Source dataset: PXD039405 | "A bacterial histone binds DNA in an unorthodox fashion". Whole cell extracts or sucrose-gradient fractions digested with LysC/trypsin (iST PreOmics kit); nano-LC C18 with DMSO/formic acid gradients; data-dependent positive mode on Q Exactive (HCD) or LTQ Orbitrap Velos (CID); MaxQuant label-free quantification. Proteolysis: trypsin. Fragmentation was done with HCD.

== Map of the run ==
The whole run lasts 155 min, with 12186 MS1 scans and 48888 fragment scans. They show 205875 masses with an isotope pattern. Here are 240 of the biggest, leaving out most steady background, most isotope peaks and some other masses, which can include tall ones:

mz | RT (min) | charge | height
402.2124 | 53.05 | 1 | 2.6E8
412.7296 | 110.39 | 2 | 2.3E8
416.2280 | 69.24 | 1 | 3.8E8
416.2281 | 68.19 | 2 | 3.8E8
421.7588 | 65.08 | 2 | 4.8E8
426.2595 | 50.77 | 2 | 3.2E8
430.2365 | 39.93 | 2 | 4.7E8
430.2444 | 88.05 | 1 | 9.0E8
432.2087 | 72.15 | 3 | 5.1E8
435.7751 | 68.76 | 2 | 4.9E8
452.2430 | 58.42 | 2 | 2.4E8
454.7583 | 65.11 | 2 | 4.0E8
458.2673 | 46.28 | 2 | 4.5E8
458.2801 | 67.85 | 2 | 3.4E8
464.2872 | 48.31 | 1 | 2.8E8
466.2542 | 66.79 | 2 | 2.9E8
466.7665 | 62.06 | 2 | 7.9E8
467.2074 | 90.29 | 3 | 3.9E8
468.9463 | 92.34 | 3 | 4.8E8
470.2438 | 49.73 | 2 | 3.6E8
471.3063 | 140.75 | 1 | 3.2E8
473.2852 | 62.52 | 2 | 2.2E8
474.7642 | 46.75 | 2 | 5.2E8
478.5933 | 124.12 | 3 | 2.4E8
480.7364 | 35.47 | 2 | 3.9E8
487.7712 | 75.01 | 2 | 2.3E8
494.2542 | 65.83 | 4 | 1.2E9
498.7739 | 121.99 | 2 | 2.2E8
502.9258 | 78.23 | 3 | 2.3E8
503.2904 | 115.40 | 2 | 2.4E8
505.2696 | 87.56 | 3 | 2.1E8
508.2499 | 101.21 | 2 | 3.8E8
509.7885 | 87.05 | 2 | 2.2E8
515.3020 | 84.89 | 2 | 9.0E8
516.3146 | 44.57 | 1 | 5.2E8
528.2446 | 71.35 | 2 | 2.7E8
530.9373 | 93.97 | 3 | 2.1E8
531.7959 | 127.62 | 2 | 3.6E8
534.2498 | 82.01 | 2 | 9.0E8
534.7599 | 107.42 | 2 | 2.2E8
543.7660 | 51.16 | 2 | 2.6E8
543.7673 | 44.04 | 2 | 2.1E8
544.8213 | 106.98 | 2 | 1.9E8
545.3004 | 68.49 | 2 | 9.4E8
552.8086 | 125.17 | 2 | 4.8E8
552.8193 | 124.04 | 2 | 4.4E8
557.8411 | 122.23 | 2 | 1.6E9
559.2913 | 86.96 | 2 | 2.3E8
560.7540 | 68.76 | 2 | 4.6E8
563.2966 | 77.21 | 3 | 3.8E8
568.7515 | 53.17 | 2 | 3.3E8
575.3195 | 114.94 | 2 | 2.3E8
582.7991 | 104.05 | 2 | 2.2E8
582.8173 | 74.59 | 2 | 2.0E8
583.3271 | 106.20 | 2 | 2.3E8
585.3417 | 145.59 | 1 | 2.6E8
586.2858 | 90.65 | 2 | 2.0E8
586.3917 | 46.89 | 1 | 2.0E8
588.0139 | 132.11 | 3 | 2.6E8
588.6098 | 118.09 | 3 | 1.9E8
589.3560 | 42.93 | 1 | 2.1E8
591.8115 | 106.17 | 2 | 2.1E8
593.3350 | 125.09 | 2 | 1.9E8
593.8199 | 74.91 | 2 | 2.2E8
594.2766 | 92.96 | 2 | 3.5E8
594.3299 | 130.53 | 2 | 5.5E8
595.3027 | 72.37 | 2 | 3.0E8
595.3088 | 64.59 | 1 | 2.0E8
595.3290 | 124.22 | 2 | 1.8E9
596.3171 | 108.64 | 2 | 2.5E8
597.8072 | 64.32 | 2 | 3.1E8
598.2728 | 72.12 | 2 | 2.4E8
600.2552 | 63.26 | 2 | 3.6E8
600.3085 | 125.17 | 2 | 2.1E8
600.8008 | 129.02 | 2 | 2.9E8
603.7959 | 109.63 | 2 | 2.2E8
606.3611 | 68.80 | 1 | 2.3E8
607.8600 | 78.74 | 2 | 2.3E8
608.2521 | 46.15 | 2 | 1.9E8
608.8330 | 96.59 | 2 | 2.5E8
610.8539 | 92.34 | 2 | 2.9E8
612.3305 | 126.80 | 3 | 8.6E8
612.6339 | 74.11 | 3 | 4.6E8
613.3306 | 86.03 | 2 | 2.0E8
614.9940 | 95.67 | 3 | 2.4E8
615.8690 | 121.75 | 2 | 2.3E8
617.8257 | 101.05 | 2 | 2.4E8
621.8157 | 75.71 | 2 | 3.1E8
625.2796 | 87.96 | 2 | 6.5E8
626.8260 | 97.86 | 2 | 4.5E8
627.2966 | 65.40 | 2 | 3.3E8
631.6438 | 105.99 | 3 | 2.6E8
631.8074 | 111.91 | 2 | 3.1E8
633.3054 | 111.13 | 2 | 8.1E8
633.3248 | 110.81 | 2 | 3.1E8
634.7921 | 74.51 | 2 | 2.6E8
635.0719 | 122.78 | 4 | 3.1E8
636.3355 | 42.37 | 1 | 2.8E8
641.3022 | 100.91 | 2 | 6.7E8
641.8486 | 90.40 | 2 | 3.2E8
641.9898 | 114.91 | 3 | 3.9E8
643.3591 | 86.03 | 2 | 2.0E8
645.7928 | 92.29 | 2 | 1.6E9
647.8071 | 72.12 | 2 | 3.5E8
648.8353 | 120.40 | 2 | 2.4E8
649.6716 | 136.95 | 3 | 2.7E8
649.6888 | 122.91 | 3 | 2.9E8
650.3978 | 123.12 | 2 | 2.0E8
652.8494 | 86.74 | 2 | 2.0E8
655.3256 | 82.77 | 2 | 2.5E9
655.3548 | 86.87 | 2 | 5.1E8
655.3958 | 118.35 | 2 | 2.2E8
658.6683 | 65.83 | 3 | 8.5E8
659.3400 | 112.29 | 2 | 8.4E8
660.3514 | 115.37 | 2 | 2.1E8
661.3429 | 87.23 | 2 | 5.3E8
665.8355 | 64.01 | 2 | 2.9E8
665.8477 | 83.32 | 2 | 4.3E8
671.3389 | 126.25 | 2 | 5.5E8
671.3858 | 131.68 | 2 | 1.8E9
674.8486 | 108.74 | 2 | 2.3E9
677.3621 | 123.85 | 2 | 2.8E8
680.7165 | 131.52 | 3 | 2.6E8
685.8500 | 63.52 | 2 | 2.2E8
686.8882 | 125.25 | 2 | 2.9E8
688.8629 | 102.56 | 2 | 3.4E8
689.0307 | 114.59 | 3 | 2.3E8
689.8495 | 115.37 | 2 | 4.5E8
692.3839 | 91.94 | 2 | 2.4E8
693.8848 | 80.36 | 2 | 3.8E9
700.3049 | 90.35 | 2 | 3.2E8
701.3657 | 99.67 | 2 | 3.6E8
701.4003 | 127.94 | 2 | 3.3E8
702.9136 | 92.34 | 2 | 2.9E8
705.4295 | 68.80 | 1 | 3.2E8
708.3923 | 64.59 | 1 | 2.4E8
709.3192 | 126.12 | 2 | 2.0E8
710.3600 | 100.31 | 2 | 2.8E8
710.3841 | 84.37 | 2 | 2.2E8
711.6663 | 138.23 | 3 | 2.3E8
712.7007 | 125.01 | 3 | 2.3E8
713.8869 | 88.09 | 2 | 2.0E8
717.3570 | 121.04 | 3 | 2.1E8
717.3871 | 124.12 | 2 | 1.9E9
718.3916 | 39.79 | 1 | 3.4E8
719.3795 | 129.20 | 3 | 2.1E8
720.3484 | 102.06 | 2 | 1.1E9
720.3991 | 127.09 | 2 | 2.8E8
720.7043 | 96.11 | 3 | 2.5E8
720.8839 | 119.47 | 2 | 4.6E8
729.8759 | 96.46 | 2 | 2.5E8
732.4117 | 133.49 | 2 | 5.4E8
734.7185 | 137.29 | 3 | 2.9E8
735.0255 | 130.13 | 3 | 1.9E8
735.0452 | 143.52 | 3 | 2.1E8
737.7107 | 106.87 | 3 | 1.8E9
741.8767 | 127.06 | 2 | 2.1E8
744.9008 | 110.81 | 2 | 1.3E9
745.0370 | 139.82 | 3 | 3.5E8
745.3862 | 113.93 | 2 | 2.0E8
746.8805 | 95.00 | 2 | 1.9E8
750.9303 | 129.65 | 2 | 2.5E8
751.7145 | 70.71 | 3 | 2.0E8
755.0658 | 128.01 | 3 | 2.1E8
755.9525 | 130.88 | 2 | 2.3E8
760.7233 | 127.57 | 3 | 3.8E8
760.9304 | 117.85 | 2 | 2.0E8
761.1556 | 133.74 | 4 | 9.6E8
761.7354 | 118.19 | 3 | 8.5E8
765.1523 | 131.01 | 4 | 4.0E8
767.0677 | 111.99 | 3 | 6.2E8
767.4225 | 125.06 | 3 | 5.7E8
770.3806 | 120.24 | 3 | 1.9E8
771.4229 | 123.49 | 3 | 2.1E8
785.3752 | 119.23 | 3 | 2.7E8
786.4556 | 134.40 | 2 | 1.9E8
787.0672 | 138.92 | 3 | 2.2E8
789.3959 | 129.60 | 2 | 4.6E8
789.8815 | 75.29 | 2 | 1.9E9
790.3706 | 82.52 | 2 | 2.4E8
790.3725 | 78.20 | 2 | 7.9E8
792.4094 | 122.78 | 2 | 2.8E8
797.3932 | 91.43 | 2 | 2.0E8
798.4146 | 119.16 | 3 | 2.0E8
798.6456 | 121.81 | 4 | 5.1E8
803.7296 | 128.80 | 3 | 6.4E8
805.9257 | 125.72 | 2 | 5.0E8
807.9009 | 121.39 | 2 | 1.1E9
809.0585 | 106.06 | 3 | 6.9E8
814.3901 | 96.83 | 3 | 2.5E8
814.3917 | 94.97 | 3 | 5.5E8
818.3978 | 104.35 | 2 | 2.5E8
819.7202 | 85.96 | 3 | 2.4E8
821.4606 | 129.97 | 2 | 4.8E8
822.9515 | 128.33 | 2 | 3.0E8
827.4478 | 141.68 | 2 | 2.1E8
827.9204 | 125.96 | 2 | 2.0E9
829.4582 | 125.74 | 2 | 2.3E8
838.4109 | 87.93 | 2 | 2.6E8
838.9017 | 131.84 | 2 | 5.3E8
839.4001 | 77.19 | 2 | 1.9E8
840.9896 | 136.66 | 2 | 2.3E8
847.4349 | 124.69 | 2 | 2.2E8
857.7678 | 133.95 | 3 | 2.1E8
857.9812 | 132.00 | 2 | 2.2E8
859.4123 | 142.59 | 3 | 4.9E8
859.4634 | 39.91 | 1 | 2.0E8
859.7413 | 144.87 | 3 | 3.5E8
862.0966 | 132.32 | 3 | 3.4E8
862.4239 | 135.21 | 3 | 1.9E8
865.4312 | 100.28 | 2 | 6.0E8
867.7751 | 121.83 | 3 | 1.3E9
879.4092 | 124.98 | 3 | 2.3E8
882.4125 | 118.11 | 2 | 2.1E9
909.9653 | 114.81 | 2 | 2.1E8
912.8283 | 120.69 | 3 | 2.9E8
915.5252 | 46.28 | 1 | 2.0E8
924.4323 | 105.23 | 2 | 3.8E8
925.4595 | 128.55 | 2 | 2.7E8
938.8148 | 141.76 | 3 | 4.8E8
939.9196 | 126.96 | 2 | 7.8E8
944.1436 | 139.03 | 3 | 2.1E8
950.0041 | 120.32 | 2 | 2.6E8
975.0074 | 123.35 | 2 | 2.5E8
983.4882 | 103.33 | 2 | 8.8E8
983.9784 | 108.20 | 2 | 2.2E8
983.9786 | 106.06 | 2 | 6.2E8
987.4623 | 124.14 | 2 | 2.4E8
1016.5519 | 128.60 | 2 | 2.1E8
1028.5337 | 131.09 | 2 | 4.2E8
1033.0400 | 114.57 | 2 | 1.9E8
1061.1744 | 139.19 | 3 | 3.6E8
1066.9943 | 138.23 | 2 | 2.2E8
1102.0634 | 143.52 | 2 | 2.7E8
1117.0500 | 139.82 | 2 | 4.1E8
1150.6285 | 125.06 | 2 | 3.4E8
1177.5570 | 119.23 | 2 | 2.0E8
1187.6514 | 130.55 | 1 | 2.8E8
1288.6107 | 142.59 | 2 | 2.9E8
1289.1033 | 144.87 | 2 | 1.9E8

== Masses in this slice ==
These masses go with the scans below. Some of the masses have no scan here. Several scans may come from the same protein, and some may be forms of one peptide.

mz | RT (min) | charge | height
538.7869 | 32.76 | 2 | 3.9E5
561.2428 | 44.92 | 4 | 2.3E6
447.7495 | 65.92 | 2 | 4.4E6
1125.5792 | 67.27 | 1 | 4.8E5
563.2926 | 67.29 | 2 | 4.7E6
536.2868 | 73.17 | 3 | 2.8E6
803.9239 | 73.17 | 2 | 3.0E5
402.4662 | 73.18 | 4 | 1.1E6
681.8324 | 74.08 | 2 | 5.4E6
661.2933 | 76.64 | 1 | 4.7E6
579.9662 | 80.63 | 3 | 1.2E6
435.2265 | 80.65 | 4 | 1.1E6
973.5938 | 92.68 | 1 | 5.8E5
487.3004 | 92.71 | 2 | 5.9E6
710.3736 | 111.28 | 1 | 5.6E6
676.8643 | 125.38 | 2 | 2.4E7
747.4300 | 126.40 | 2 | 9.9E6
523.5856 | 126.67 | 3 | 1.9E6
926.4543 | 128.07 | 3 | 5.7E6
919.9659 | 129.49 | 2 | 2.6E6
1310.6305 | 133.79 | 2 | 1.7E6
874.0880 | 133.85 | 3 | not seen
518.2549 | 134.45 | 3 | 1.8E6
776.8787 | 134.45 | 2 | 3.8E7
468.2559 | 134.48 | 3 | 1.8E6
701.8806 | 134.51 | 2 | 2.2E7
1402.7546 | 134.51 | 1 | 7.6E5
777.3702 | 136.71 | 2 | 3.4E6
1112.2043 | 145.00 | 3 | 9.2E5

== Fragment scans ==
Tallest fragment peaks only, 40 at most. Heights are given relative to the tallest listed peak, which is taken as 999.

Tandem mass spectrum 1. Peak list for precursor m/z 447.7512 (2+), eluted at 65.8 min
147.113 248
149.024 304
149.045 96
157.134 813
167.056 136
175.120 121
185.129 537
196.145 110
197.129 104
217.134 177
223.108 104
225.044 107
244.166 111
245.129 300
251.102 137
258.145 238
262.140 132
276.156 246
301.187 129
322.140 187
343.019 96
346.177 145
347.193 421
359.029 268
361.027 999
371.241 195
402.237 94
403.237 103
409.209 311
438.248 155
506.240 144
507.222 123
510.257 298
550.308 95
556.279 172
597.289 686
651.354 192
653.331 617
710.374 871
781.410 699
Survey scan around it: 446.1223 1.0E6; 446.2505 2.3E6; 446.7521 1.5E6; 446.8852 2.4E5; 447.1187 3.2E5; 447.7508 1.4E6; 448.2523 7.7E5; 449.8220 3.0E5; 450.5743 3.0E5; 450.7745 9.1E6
Interpreted peaks:
  147.113 y1 +K
  276.156 y2 +E
  347.193 y3 +A
  510.257 y4 +Y
  597.289 y5 +S
  710.374 y6 +L
  781.410 y7 +A
  185.129 b2 +LA
  258.145 y2-H2O
  157.134 a2
  223.108 SY-CO internal
  251.102 SY internal
  322.140 SYA internal
First choice: LALSYAEK
ID confidence: high

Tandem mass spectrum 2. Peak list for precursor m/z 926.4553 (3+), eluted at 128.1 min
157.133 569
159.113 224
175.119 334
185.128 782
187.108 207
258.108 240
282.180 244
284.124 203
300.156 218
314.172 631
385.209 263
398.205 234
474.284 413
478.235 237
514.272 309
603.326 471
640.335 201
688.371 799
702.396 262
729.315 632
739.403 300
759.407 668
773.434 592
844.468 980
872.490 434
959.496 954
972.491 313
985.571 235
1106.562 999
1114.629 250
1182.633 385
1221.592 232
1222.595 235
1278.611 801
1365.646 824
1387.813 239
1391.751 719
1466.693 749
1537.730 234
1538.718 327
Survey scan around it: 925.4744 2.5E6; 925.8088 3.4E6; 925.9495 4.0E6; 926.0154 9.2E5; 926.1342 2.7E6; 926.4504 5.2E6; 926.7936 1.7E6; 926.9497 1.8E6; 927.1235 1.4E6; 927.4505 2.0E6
Interpreted peaks:
  175.119 y1 +R
  1391.751 y12
  187.108 b2 +SV
  1222.595 y22-NH3^2
  159.113 a2
First choice: SVEQYMFAAGEATPSIDTIYADIKR isolated at M+1
ID confidence: very low

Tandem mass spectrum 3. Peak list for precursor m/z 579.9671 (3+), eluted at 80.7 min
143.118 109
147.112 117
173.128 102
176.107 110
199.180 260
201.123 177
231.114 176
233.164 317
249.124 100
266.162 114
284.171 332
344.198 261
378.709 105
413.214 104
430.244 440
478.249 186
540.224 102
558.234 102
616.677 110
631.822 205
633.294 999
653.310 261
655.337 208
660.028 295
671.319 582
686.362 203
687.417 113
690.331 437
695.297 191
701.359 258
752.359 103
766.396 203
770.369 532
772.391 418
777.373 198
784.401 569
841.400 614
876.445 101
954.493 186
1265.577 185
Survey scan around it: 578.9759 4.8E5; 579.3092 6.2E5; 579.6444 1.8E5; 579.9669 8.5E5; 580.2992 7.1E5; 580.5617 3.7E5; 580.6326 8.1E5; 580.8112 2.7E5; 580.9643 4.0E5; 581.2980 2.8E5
Interpreted peaks:
  147.112 y1 +K
  284.171 y2 +H
  413.214 y3 +E
  655.337 y5 +EL
  770.369 y6 +D
  841.400 y7 +A
  954.493 y8 +I
  558.234 b5
  671.319 b6 +L
  784.401 b7 +L
  266.162 y2-H2O
  752.359 y6-H2O
  540.224 b5-H2O
  653.310 b6-H2O
  766.396 b7-H2O
First choice: MTTHSLLIADELEHK
ID confidence: high
Likely also present: FTIIPDSGHAAAEPGTR/3 at m/z 580.63, with b2 249.124, y4 430.244, y7 701.359, y8 772.391, y13 1265.577

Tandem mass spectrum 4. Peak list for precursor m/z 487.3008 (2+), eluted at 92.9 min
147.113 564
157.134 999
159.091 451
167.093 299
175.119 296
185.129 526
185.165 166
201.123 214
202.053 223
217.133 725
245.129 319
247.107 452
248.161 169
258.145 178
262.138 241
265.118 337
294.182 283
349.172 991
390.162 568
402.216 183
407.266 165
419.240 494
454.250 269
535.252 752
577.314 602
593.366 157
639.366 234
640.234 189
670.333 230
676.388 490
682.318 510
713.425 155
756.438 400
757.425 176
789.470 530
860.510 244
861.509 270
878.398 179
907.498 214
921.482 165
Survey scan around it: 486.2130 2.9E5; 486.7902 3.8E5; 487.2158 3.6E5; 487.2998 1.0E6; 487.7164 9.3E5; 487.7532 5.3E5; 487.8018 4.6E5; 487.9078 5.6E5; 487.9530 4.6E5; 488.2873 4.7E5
Interpreted peaks:
  147.113 y1 +K
  248.161 y2 +T
  577.314 y5 +TDL
  676.388 y6 +V
  789.470 y7 +I
  860.510 y8 +A
  185.129 b2 +IA
  157.134 a2
  861.509 y8 iso1
First choice: IAIVTDLTK
ID confidence: high

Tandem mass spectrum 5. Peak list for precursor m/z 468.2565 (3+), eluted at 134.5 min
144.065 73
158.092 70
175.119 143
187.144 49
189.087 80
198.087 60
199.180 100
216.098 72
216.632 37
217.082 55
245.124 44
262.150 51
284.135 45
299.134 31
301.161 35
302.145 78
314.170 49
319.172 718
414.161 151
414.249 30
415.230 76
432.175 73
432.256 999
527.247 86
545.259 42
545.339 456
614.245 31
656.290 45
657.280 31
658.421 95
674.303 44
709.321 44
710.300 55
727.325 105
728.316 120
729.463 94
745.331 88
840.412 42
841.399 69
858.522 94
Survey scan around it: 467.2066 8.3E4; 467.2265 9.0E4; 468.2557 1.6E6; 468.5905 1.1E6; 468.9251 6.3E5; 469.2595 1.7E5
Interpreted peaks:
  175.119 y1 +R
  262.150 y2 +S
  319.172 y3 +G
  432.256 y4 +L
  216.632 y4^2
  545.339 y5 +I
  658.421 y6 +L
  729.463 y7 +A
  217.082 b2 +DT
  432.175 b4 +NT
  545.259 b5 +I
  674.303 b6 +E
  745.331 b7 +A
  158.092 y1-NH3
  245.124 y2-NH3
  301.161 y3-H2O
  302.145 y3-NH3
  414.249 y4-H2O
  415.230 y4-NH3
  414.161 b4-H2O
  527.247 b5-H2O
  656.290 b6-H2O
  657.280 b6-NH3
  727.325 b7-H2O
  728.316 b7-NH3
  840.412 b8-H2O
  841.399 b8-NH3
  189.087 a2
  198.087 TN-H2O internal
  216.098 TN internal
  314.170 IEA internal
First choice: DTNTIEALILGSR
ID confidence: high

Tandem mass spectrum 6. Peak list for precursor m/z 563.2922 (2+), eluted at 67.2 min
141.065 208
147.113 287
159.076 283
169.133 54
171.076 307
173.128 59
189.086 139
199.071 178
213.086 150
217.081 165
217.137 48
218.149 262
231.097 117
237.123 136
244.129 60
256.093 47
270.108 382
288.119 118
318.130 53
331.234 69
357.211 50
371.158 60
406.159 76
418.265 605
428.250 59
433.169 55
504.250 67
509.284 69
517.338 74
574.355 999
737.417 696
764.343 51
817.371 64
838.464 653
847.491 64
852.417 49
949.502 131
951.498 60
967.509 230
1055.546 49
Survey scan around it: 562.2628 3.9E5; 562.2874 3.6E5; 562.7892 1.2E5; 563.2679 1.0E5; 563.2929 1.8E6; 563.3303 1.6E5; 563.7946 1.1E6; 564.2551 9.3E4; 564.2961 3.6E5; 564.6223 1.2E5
Interpreted peaks:
  147.113 y1 +K
  218.149 y2 +A
  331.234 y3 +L
  418.265 y4 +S
  517.338 y5 +V
  574.355 y6 +G
  737.417 y7 +Y
  838.464 y8 +T
  967.509 y9 +E
  159.076 b2 +AS
  288.119 b3 +E
  949.502 y9-H2O
  141.065 b2-H2O
  270.108 b3-H2O
  371.158 b4-H2O
  189.086 SE-CO internal
  199.071 SE-H2O internal
  213.086 ET-H2O internal
  217.081 SE internal
  231.097 ET internal
  244.129 GVS internal
  318.130 SET internal
  357.211 GVSL internal
First choice: ASETYGVSLAK
ID confidence: high

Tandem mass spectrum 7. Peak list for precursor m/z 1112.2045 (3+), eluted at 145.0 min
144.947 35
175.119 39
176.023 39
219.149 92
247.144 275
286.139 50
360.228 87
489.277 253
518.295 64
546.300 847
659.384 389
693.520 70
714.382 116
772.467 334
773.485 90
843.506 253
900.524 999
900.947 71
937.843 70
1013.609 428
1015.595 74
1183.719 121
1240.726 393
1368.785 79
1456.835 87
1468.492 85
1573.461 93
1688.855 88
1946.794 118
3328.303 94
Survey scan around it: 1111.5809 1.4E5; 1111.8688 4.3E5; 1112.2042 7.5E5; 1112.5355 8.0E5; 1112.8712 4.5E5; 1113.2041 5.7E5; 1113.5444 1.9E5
Interpreted peaks:
  175.119 y1 +R
  489.277 y4 +SNL
  546.300 y5 +G
  659.384 y6 +L
  772.467 y7 +L
  843.506 y8 +A
  900.524 y9 +G
  1013.609 y10 +L
  1183.719 y12 +GL
  1240.726 y13 +G
  1368.785 y14 +Q
First choice: FLEGPAGNC(cam)DLIC(cam)MGDESQGGLLGALLGSNLR
ID confidence: fairly high

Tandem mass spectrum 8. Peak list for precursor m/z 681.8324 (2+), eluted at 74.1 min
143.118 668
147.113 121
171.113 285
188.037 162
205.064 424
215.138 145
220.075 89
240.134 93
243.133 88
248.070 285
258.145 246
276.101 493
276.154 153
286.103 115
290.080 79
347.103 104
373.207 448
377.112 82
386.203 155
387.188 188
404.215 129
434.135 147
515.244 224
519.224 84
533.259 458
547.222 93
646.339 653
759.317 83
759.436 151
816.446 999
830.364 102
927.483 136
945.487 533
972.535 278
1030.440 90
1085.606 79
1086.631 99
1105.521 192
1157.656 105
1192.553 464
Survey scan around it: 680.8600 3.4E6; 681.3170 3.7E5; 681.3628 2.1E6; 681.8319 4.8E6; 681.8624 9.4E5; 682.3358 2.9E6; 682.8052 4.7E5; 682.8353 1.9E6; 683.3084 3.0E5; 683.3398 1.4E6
Interpreted peaks:
  147.113 y1 +K
  276.154 y2 +E
  404.215 y3 +Q
  533.259 y4 +E
  646.339 y5 +I
  816.446 y7 +GI
  945.487 y8 +E
  1105.521 y9 +C(cam)
  1192.553 y10 +S
  171.113 b2 +GI
  258.145 b3 +S
  547.222 b5 +C(cam)E
  386.203 y3-H2O
  387.188 y3-NH3
  515.244 y4-H2O
  927.483 y8-H2O
  240.134 b3-H2O
  143.118 a2
  519.224 a5
  215.138 IE-CO internal
  220.075 SC(cam)-CO internal
  243.133 IE internal
  248.070 SC(cam) internal
  290.080 C(cam)E internal
  347.103 C(cam)EG internal
  377.112 SC(cam)E internal
  434.135 SC(cam)EG internal
First choice: GISC(cam)EGIIEQEK
ID confidence: high

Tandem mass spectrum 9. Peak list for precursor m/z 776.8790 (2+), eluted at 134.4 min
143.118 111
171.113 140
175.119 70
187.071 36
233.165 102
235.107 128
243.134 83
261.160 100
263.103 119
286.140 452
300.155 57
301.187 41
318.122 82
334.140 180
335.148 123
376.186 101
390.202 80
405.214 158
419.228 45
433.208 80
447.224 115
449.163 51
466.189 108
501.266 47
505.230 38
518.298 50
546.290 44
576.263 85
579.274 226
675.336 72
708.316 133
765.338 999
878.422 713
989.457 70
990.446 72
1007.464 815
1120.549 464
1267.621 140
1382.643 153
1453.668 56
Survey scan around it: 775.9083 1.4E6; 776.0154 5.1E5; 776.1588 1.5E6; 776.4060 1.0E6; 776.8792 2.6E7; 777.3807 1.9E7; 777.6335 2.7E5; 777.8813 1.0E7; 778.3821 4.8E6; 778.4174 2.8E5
Interpreted peaks:
  175.119 y1 +R
  335.148 y2 +C(cam)
  466.189 y3 +M
  579.274 y4 +L
  708.316 y5 +E
  765.338 y6 +G
  878.422 y7 +L
  1007.464 y8 +E
  1120.549 y9 +L
  1267.621 y10 +F
  1382.643 y11 +D
  1453.668 y12 +A
  171.113 b2 +VA
  286.140 b3 +D
  433.208 b4 +F
  546.290 b5 +L
  675.336 b6 +E
  318.122 y2-NH3
  449.163 y3-NH3
  989.457 y8-H2O
  990.446 y8-NH3
  143.118 a2
  405.214 a4
  518.298 a5
  187.071 AD internal
  233.165 FL-CO internal
  235.107 DF-CO internal
  243.134 LE internal
  261.160 FL internal
  263.103 DF internal
  300.155 ELG internal
  334.140 ADF internal
  376.186 DFL internal
  390.202 FLE internal
  447.224 ADFL internal
  505.230 DFLE internal
First choice: VADFLELGELMC(cam)R
ID confidence: low
Close rivals: VADFIELGELMC(cam)R (low)

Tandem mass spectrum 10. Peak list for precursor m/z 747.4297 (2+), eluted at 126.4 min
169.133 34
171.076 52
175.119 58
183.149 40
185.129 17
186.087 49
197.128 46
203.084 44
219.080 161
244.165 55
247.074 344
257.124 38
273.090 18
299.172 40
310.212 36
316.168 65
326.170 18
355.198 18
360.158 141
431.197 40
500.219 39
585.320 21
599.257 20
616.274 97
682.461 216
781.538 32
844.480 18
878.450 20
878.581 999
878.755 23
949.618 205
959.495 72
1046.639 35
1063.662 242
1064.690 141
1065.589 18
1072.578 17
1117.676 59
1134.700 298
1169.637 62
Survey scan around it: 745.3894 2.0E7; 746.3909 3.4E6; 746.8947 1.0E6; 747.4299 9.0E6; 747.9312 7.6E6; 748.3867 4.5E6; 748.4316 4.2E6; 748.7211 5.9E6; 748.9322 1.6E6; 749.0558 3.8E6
Interpreted peaks:
  175.119 y1 +R
  682.461 y6
  878.581 y8 +PV
  949.618 y9 +A
  1063.662 y10 +N
  1134.700 y11 +A
  247.074 b2 +DM
  360.158 b3 +I
  431.197 b4 +A
  616.274 b6 +NA
  1046.639 y10-NH3
  1117.676 y11-NH3
  219.080 a2
  169.133 PV-CO internal
  185.129 IA internal
  186.087 AN internal
  197.128 PV internal
  257.124 ANA internal
  299.172 IAN internal
  310.212 PVI internal
  316.168 MIA internal
First choice: DMIANAPVPVIVVR
ID confidence: high

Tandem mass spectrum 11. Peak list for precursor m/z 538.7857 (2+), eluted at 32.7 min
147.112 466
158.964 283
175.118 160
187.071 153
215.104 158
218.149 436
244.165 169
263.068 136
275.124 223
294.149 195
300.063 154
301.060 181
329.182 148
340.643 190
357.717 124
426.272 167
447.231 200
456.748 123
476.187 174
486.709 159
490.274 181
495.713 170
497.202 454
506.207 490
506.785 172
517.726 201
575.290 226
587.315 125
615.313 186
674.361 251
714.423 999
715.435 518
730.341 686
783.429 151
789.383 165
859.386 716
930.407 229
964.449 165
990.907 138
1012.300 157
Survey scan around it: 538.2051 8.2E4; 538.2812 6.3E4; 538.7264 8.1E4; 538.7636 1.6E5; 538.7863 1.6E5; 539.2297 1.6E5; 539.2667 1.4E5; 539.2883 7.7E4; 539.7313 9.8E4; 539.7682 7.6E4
Interpreted peaks:
  147.112 y1 +K
  294.149 y2 +M(ox)
  490.274 y4 +PV
  275.124 b2 +HH
  587.315 b5 +QLA
  783.429 b7 +PV
  426.272 y4-CH4SO
  329.182 y6-NH3^2
First choice: HHQLAPVM(ox)K
ID confidence: fairly high

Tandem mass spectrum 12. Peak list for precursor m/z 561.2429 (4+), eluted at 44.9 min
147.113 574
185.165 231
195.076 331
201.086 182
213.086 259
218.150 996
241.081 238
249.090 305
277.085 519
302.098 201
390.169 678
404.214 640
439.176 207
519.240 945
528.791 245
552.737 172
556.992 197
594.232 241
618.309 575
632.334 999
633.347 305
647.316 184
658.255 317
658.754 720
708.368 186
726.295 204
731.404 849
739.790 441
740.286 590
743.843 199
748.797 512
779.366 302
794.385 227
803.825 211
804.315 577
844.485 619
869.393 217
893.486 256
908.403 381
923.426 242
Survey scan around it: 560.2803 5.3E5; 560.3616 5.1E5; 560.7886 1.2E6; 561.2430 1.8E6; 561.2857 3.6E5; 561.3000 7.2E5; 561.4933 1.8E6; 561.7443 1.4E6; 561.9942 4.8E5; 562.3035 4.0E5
Interpreted peaks:
  147.113 y1 +K
  218.150 y2 +A
  404.214 y4 +GE
  519.240 y5 +D
  618.309 y6 +V
  743.843 y12^2
  869.393 y15^2 +GGH
  748.797 b12^2
  241.081 b2-NH3
  594.232 b10-NH3^2
  658.255 b11-H2O^2
  658.754 b11-NH3^2
  739.790 b12-H2O^2
  740.286 b12-NH3^2
  803.825 b13-H2O^2
  804.315 b13-NH3^2
  201.086 EA internal
  302.098 DGE internal
First choice: QESC(cam)GGHYREEYQVDGEAK
ID confidence: fairly high

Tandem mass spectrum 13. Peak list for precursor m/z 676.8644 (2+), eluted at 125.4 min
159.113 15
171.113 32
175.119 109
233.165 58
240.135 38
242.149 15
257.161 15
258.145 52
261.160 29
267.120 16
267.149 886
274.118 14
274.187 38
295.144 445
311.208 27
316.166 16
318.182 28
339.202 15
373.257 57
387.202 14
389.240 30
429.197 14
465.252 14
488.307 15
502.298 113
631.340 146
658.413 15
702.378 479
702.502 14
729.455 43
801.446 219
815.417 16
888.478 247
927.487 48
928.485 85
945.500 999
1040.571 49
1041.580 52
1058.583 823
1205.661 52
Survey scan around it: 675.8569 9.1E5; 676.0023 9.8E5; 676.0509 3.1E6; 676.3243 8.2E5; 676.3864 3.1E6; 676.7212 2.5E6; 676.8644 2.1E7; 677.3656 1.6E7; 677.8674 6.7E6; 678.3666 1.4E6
Interpreted peaks:
  175.119 y1 +R
  274.187 y2 +V
  373.257 y3 +V
  502.298 y4 +E
  631.340 y5 +E
  702.378 y6 +A
  801.446 y7 +V
  888.478 y8 +S
  945.500 y9 +G
  1058.583 y10 +L
  1205.661 y11 +F
  295.144 b2 +FF
  465.252 b4 +LG
  257.161 y2-NH3
  927.487 y9-H2O
  1040.571 y10-H2O
  267.149 a2
  171.113 LG internal
  233.165 FL-CO internal
  240.135 LGS-H2O internal
  258.145 LGS internal
  261.160 FL internal
  318.182 FLG internal
  429.197 VAEE internal
  1041.580 y10-H2O iso1
First choice: FFLGSVAEEVVR
ID confidence: high

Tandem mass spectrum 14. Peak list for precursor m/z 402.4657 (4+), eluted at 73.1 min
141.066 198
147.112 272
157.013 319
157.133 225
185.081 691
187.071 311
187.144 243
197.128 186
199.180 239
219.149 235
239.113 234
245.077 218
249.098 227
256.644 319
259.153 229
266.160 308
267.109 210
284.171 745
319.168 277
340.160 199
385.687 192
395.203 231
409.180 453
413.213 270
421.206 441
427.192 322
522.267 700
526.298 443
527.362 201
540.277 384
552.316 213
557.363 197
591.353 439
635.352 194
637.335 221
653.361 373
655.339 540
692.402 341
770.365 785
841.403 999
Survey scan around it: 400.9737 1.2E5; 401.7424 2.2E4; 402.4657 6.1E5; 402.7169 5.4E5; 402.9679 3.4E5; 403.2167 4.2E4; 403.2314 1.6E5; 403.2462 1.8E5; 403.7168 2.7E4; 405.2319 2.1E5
Against scan 3, the neutral mass is about 131.05 Da lighter. Recurring here: scan 3's y1, y2, y3, y5, y6 and y7. Shifted by that mass: that scan's b5 to 427.192 (b4 here), b6 to 540.277 (b5 here), b7 to 653.361 (b6 here).
Interpreted peaks:
  147.112 y1 +K
  284.171 y2 +H
  413.213 y3 +E
  526.298 y4 +L
  655.339 y5 +E
  770.365 y6 +D
  385.687 y6^2
  841.403 y7 +A
  421.206 y7^2
  340.160 b3 +TTH
  427.192 b4 +S
  540.277 b5 +L
  653.361 b6 +L
  266.160 y2-H2O
  395.203 y3-H2O
  319.168 y5-H2O^2
  409.180 b4-H2O
  522.267 b5-H2O
  635.352 b6-H2O
  187.071 AD internal
  239.113 TH internal
  245.077 DE internal
  249.098 EH-H2O internal
  267.109 EH internal
First choice: TTHSLLIADELEHK
ID confidence: high

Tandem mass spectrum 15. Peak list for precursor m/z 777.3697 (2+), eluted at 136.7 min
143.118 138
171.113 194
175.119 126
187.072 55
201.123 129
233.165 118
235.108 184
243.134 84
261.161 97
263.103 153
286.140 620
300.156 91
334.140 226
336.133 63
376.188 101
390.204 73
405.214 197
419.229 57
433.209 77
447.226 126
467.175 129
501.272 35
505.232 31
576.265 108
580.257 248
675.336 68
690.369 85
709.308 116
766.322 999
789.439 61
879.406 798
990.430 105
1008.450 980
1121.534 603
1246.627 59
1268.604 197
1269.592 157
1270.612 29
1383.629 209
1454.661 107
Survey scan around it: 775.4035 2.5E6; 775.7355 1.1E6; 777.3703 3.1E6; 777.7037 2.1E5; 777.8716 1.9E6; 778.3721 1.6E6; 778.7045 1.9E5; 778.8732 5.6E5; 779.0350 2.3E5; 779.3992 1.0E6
Interpreted peaks: none made
First choice: unknown

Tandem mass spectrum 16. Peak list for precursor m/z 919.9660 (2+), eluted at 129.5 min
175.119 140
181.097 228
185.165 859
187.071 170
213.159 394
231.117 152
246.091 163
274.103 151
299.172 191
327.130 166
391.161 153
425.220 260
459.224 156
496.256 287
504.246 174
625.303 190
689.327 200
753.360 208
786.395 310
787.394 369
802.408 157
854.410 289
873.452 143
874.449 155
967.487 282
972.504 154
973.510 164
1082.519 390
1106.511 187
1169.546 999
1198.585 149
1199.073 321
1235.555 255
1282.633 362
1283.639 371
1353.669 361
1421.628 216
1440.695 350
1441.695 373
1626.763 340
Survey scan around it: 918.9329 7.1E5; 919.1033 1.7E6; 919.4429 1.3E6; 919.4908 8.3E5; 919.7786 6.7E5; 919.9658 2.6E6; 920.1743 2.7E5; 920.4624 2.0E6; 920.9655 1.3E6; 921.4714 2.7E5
Interpreted peaks:
  425.220 y3 +FMK
  496.256 y4 +A
  625.303 y5 +E
  753.360 y6 +Q
  854.410 y7 +T
  967.487 y8 +L
  1082.519 y9 +D
  1169.546 y10 +S
  1282.633 y11 +L
  1353.669 y12 +A
  1440.695 y13 +S
  1626.763 y15 +GE
  213.159 b2 +LV
  185.165 a2
  187.071 GE internal
  274.103 GES internal
  1283.639 y11 iso1
  1441.695 y13 iso1
First choice: LVGESALSDLTQEAFMK
ID confidence: high

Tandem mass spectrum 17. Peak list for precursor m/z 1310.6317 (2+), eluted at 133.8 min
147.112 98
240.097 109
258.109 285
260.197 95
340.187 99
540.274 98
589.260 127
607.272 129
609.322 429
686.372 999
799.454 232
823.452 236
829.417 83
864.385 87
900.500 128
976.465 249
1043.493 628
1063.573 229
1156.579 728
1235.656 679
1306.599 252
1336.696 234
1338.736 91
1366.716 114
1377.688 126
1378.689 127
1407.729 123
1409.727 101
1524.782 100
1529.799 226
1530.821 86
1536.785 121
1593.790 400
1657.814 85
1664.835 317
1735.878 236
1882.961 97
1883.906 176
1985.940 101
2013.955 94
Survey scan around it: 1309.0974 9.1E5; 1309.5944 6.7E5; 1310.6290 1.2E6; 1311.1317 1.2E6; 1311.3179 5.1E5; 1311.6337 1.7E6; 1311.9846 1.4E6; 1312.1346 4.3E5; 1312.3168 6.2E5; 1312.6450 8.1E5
Interpreted peaks:
  147.112 y1 +K
  260.197 y2 +I
  609.322 y5 +YAD
  823.452 y7 +TI
  1235.656 y11
  1336.696 y12 +T
  1407.729 y13 +A
  1536.785 y14 +E
  1593.790 y15 +G
  1664.835 y16 +A
  1735.878 y17 +A
  1882.961 y18 +F
  2013.955 y19 +M
  607.272 b5
  589.260 b5-H2O
  240.097 AGE-H2O internal
  258.109 AGE internal
First choice: SVEQYMFAAGEATPSIDTIYADIK
ID confidence: high

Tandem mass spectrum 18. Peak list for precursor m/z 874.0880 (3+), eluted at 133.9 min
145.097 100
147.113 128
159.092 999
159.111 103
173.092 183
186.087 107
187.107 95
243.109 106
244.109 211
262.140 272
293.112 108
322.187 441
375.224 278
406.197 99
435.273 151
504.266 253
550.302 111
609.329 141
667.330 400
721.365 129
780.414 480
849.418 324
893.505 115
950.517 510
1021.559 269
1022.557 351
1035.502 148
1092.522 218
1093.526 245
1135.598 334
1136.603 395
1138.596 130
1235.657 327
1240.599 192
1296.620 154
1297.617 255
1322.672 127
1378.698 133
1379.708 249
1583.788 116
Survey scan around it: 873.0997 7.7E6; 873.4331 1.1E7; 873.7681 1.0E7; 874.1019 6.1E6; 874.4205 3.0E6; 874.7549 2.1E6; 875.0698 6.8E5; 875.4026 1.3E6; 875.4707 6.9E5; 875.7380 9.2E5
Same neutral mass as scan 17, in a different charge state and at about the same time. The peaks in common include scan 17's y1, y5 and y11.
Interpreted peaks:
  147.113 y1 +K
  375.224 y3 +DI
  609.329 y5 +YA
  1138.596 y10
  1235.657 y11 +P
  187.107 b2 +SV
  159.111 a2
First choice: SVEQYMFAAGEATPSIDTIYADIK
ID confidence: fairly high

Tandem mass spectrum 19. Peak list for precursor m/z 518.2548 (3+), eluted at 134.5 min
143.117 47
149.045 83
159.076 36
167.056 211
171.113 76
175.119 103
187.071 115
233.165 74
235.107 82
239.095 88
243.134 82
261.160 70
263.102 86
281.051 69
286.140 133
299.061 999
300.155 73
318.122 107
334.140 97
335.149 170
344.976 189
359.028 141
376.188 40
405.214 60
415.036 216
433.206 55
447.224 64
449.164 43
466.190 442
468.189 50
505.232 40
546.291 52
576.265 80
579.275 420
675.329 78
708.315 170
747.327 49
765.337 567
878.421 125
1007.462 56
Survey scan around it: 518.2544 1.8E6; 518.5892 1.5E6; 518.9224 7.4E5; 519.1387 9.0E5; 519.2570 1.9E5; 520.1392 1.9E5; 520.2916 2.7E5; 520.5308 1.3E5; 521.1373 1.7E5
Interpreted peaks:
  175.119 y1 +R
  335.149 y2 +C(cam)
  466.190 y3 +M
  579.275 y4 +L
  708.315 y5 +E
  765.337 y6 +G
  878.421 y7 +L
  1007.462 y8 +E
  171.113 b2 +VA
  286.140 b3 +D
  433.206 b4 +F
  546.291 b5 +L
  675.329 b6 +E
  318.122 y2-NH3
  449.164 y3-NH3
  747.327 y6-H2O
  143.117 a2
  405.214 a4
  159.076 AD-CO internal
  187.071 AD internal
  233.165 FL-CO internal
  235.107 DF-CO internal
  243.134 LE internal
  261.160 FL internal
  263.102 DF internal
  300.155 ELG internal
  334.140 ADF internal
  376.188 DFL internal
  447.224 ADFL internal
  505.232 DFLE internal
First choice: VADFLELGELMC(cam)R
ID confidence: low
Close rivals: VADFIELGELMC(cam)R (low)

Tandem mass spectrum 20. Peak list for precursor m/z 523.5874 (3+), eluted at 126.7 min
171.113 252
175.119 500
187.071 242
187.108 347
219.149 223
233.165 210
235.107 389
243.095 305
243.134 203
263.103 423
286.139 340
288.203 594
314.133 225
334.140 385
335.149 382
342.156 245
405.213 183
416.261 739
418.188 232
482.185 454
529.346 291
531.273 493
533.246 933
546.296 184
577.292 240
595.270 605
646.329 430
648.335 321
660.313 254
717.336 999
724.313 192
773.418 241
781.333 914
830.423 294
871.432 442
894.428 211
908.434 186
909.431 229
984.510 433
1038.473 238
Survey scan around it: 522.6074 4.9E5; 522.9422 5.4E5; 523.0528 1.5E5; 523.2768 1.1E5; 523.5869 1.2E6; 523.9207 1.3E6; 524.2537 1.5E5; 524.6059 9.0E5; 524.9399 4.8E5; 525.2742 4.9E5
Interpreted peaks:
  175.119 y1 +R
  335.149 y2 +C(cam)
  482.185 y3 +M(ox)
  595.270 y4 +L
  724.313 y5 +E
  781.333 y6 +G
  171.113 b2 +VA
  286.139 b3 +D
  546.296 b5 +FL
  418.188 y3-CH4SO
  531.273 y4-CH4SO
  660.313 y5-CH4SO
  717.336 y6-CH4SO
  830.423 y7-CH4SO
  334.140 ADF internal
First choice: VADFLELGELM(ox)C(cam)R
ID confidence: low
Close rivals: VADFIELGELM(ox)C(cam)R (low)

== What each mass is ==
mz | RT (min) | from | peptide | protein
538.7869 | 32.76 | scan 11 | HHQLAPVM(ox)K | Universal stress protein (Q6MIG5)
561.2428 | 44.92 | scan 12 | QESC(cam)GGHYREEYQVDGEAK | sdhA
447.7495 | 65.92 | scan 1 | LALSYAEK | Universal stress protein (Q6MIG5)
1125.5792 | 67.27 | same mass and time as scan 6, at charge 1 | ASETYGVSLAK | Universal stress protein (Q6MIG5)
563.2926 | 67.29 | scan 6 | ASETYGVSLAK | Universal stress protein (Q6MIG5)
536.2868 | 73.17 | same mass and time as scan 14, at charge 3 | TTHSLLIADELEHK | Universal stress protein (Q6MIG5)
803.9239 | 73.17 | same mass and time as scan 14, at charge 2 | TTHSLLIADELEHK | Universal stress protein (Q6MIG5)
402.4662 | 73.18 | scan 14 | TTHSLLIADELEHK | Universal stress protein (Q6MIG5)
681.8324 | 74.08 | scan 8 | GISC(cam)EGIIEQEK | Universal stress protein (Q6MIG5)
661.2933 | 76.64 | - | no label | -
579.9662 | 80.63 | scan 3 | MTTHSLLIADELEHK | Universal stress protein (Q6MIG5)
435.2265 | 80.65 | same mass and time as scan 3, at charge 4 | MTTHSLLIADELEHK | Universal stress protein (Q6MIG5)
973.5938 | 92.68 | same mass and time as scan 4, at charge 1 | IAIVTDLTK | Universal stress protein (Q6MIG5)
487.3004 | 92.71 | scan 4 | IAIVTDLTK | Universal stress protein (Q6MIG5)
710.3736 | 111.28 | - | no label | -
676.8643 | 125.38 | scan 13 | FFLGSVAEEVVR | Universal stress protein (Q6MIG5)
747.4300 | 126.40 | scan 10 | DMIANAPVPVIVVR | Universal stress protein (Q6MIG5)
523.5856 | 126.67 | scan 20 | VADFLELGELM(ox)C(cam)R (I or L uncertain) | sdhA
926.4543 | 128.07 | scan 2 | SVEQYMFAAGEATPSIDTIYADIKR isolated at M+1 (only a guess) | Universal stress protein (Q6MIG5), if the peptide is right
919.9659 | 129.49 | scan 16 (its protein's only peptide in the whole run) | LVGESALSDLTQEAFMK | rpoE (rests on one peptide)
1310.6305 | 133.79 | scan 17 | SVEQYMFAAGEATPSIDTIYADIK | Universal stress protein (Q6MIG5)
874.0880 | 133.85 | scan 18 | SVEQYMFAAGEATPSIDTIYADIK | Universal stress protein (Q6MIG5)
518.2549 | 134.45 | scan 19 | VADFLELGELMC(cam)R (I or L uncertain) | sdhA
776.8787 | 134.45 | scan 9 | VADFLELGELMC(cam)R (I or L uncertain) | sdhA
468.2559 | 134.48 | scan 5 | DTNTIEALILGSR | Universal stress protein (Q6MIG5)
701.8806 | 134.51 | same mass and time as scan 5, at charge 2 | DTNTIEALILGSR | Universal stress protein (Q6MIG5)
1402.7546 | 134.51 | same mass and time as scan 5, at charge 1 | DTNTIEALILGSR | Universal stress protein (Q6MIG5)
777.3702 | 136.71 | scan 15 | no label | -
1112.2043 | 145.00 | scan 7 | FLEGPAGNC(cam)DLIC(cam)MGDESQGGLLGALLGSNLR | Universal stress protein (Q6MIG5)

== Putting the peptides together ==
- Scans 1, 3, 4, 5, 6, 7, 8, 10, 11, 13, 14, 17 and 18: 12 peptides of Universal stress protein (Bd3193, Q6MIG5). These scans cover residues 1-15, 56-63, 71-79, 104-116, 124-135, 163-171, 175-185, 203-226, 244-255 and 262-307 of its 308 residues. Scan 2 may belong here too.
- Scans 9, 12, 19 and 20: 2 peptides of succinate dehydrogenase (sdhA, Q6MRQ0). These scans cover residues 561-573 and 579-597 of its 638 residues.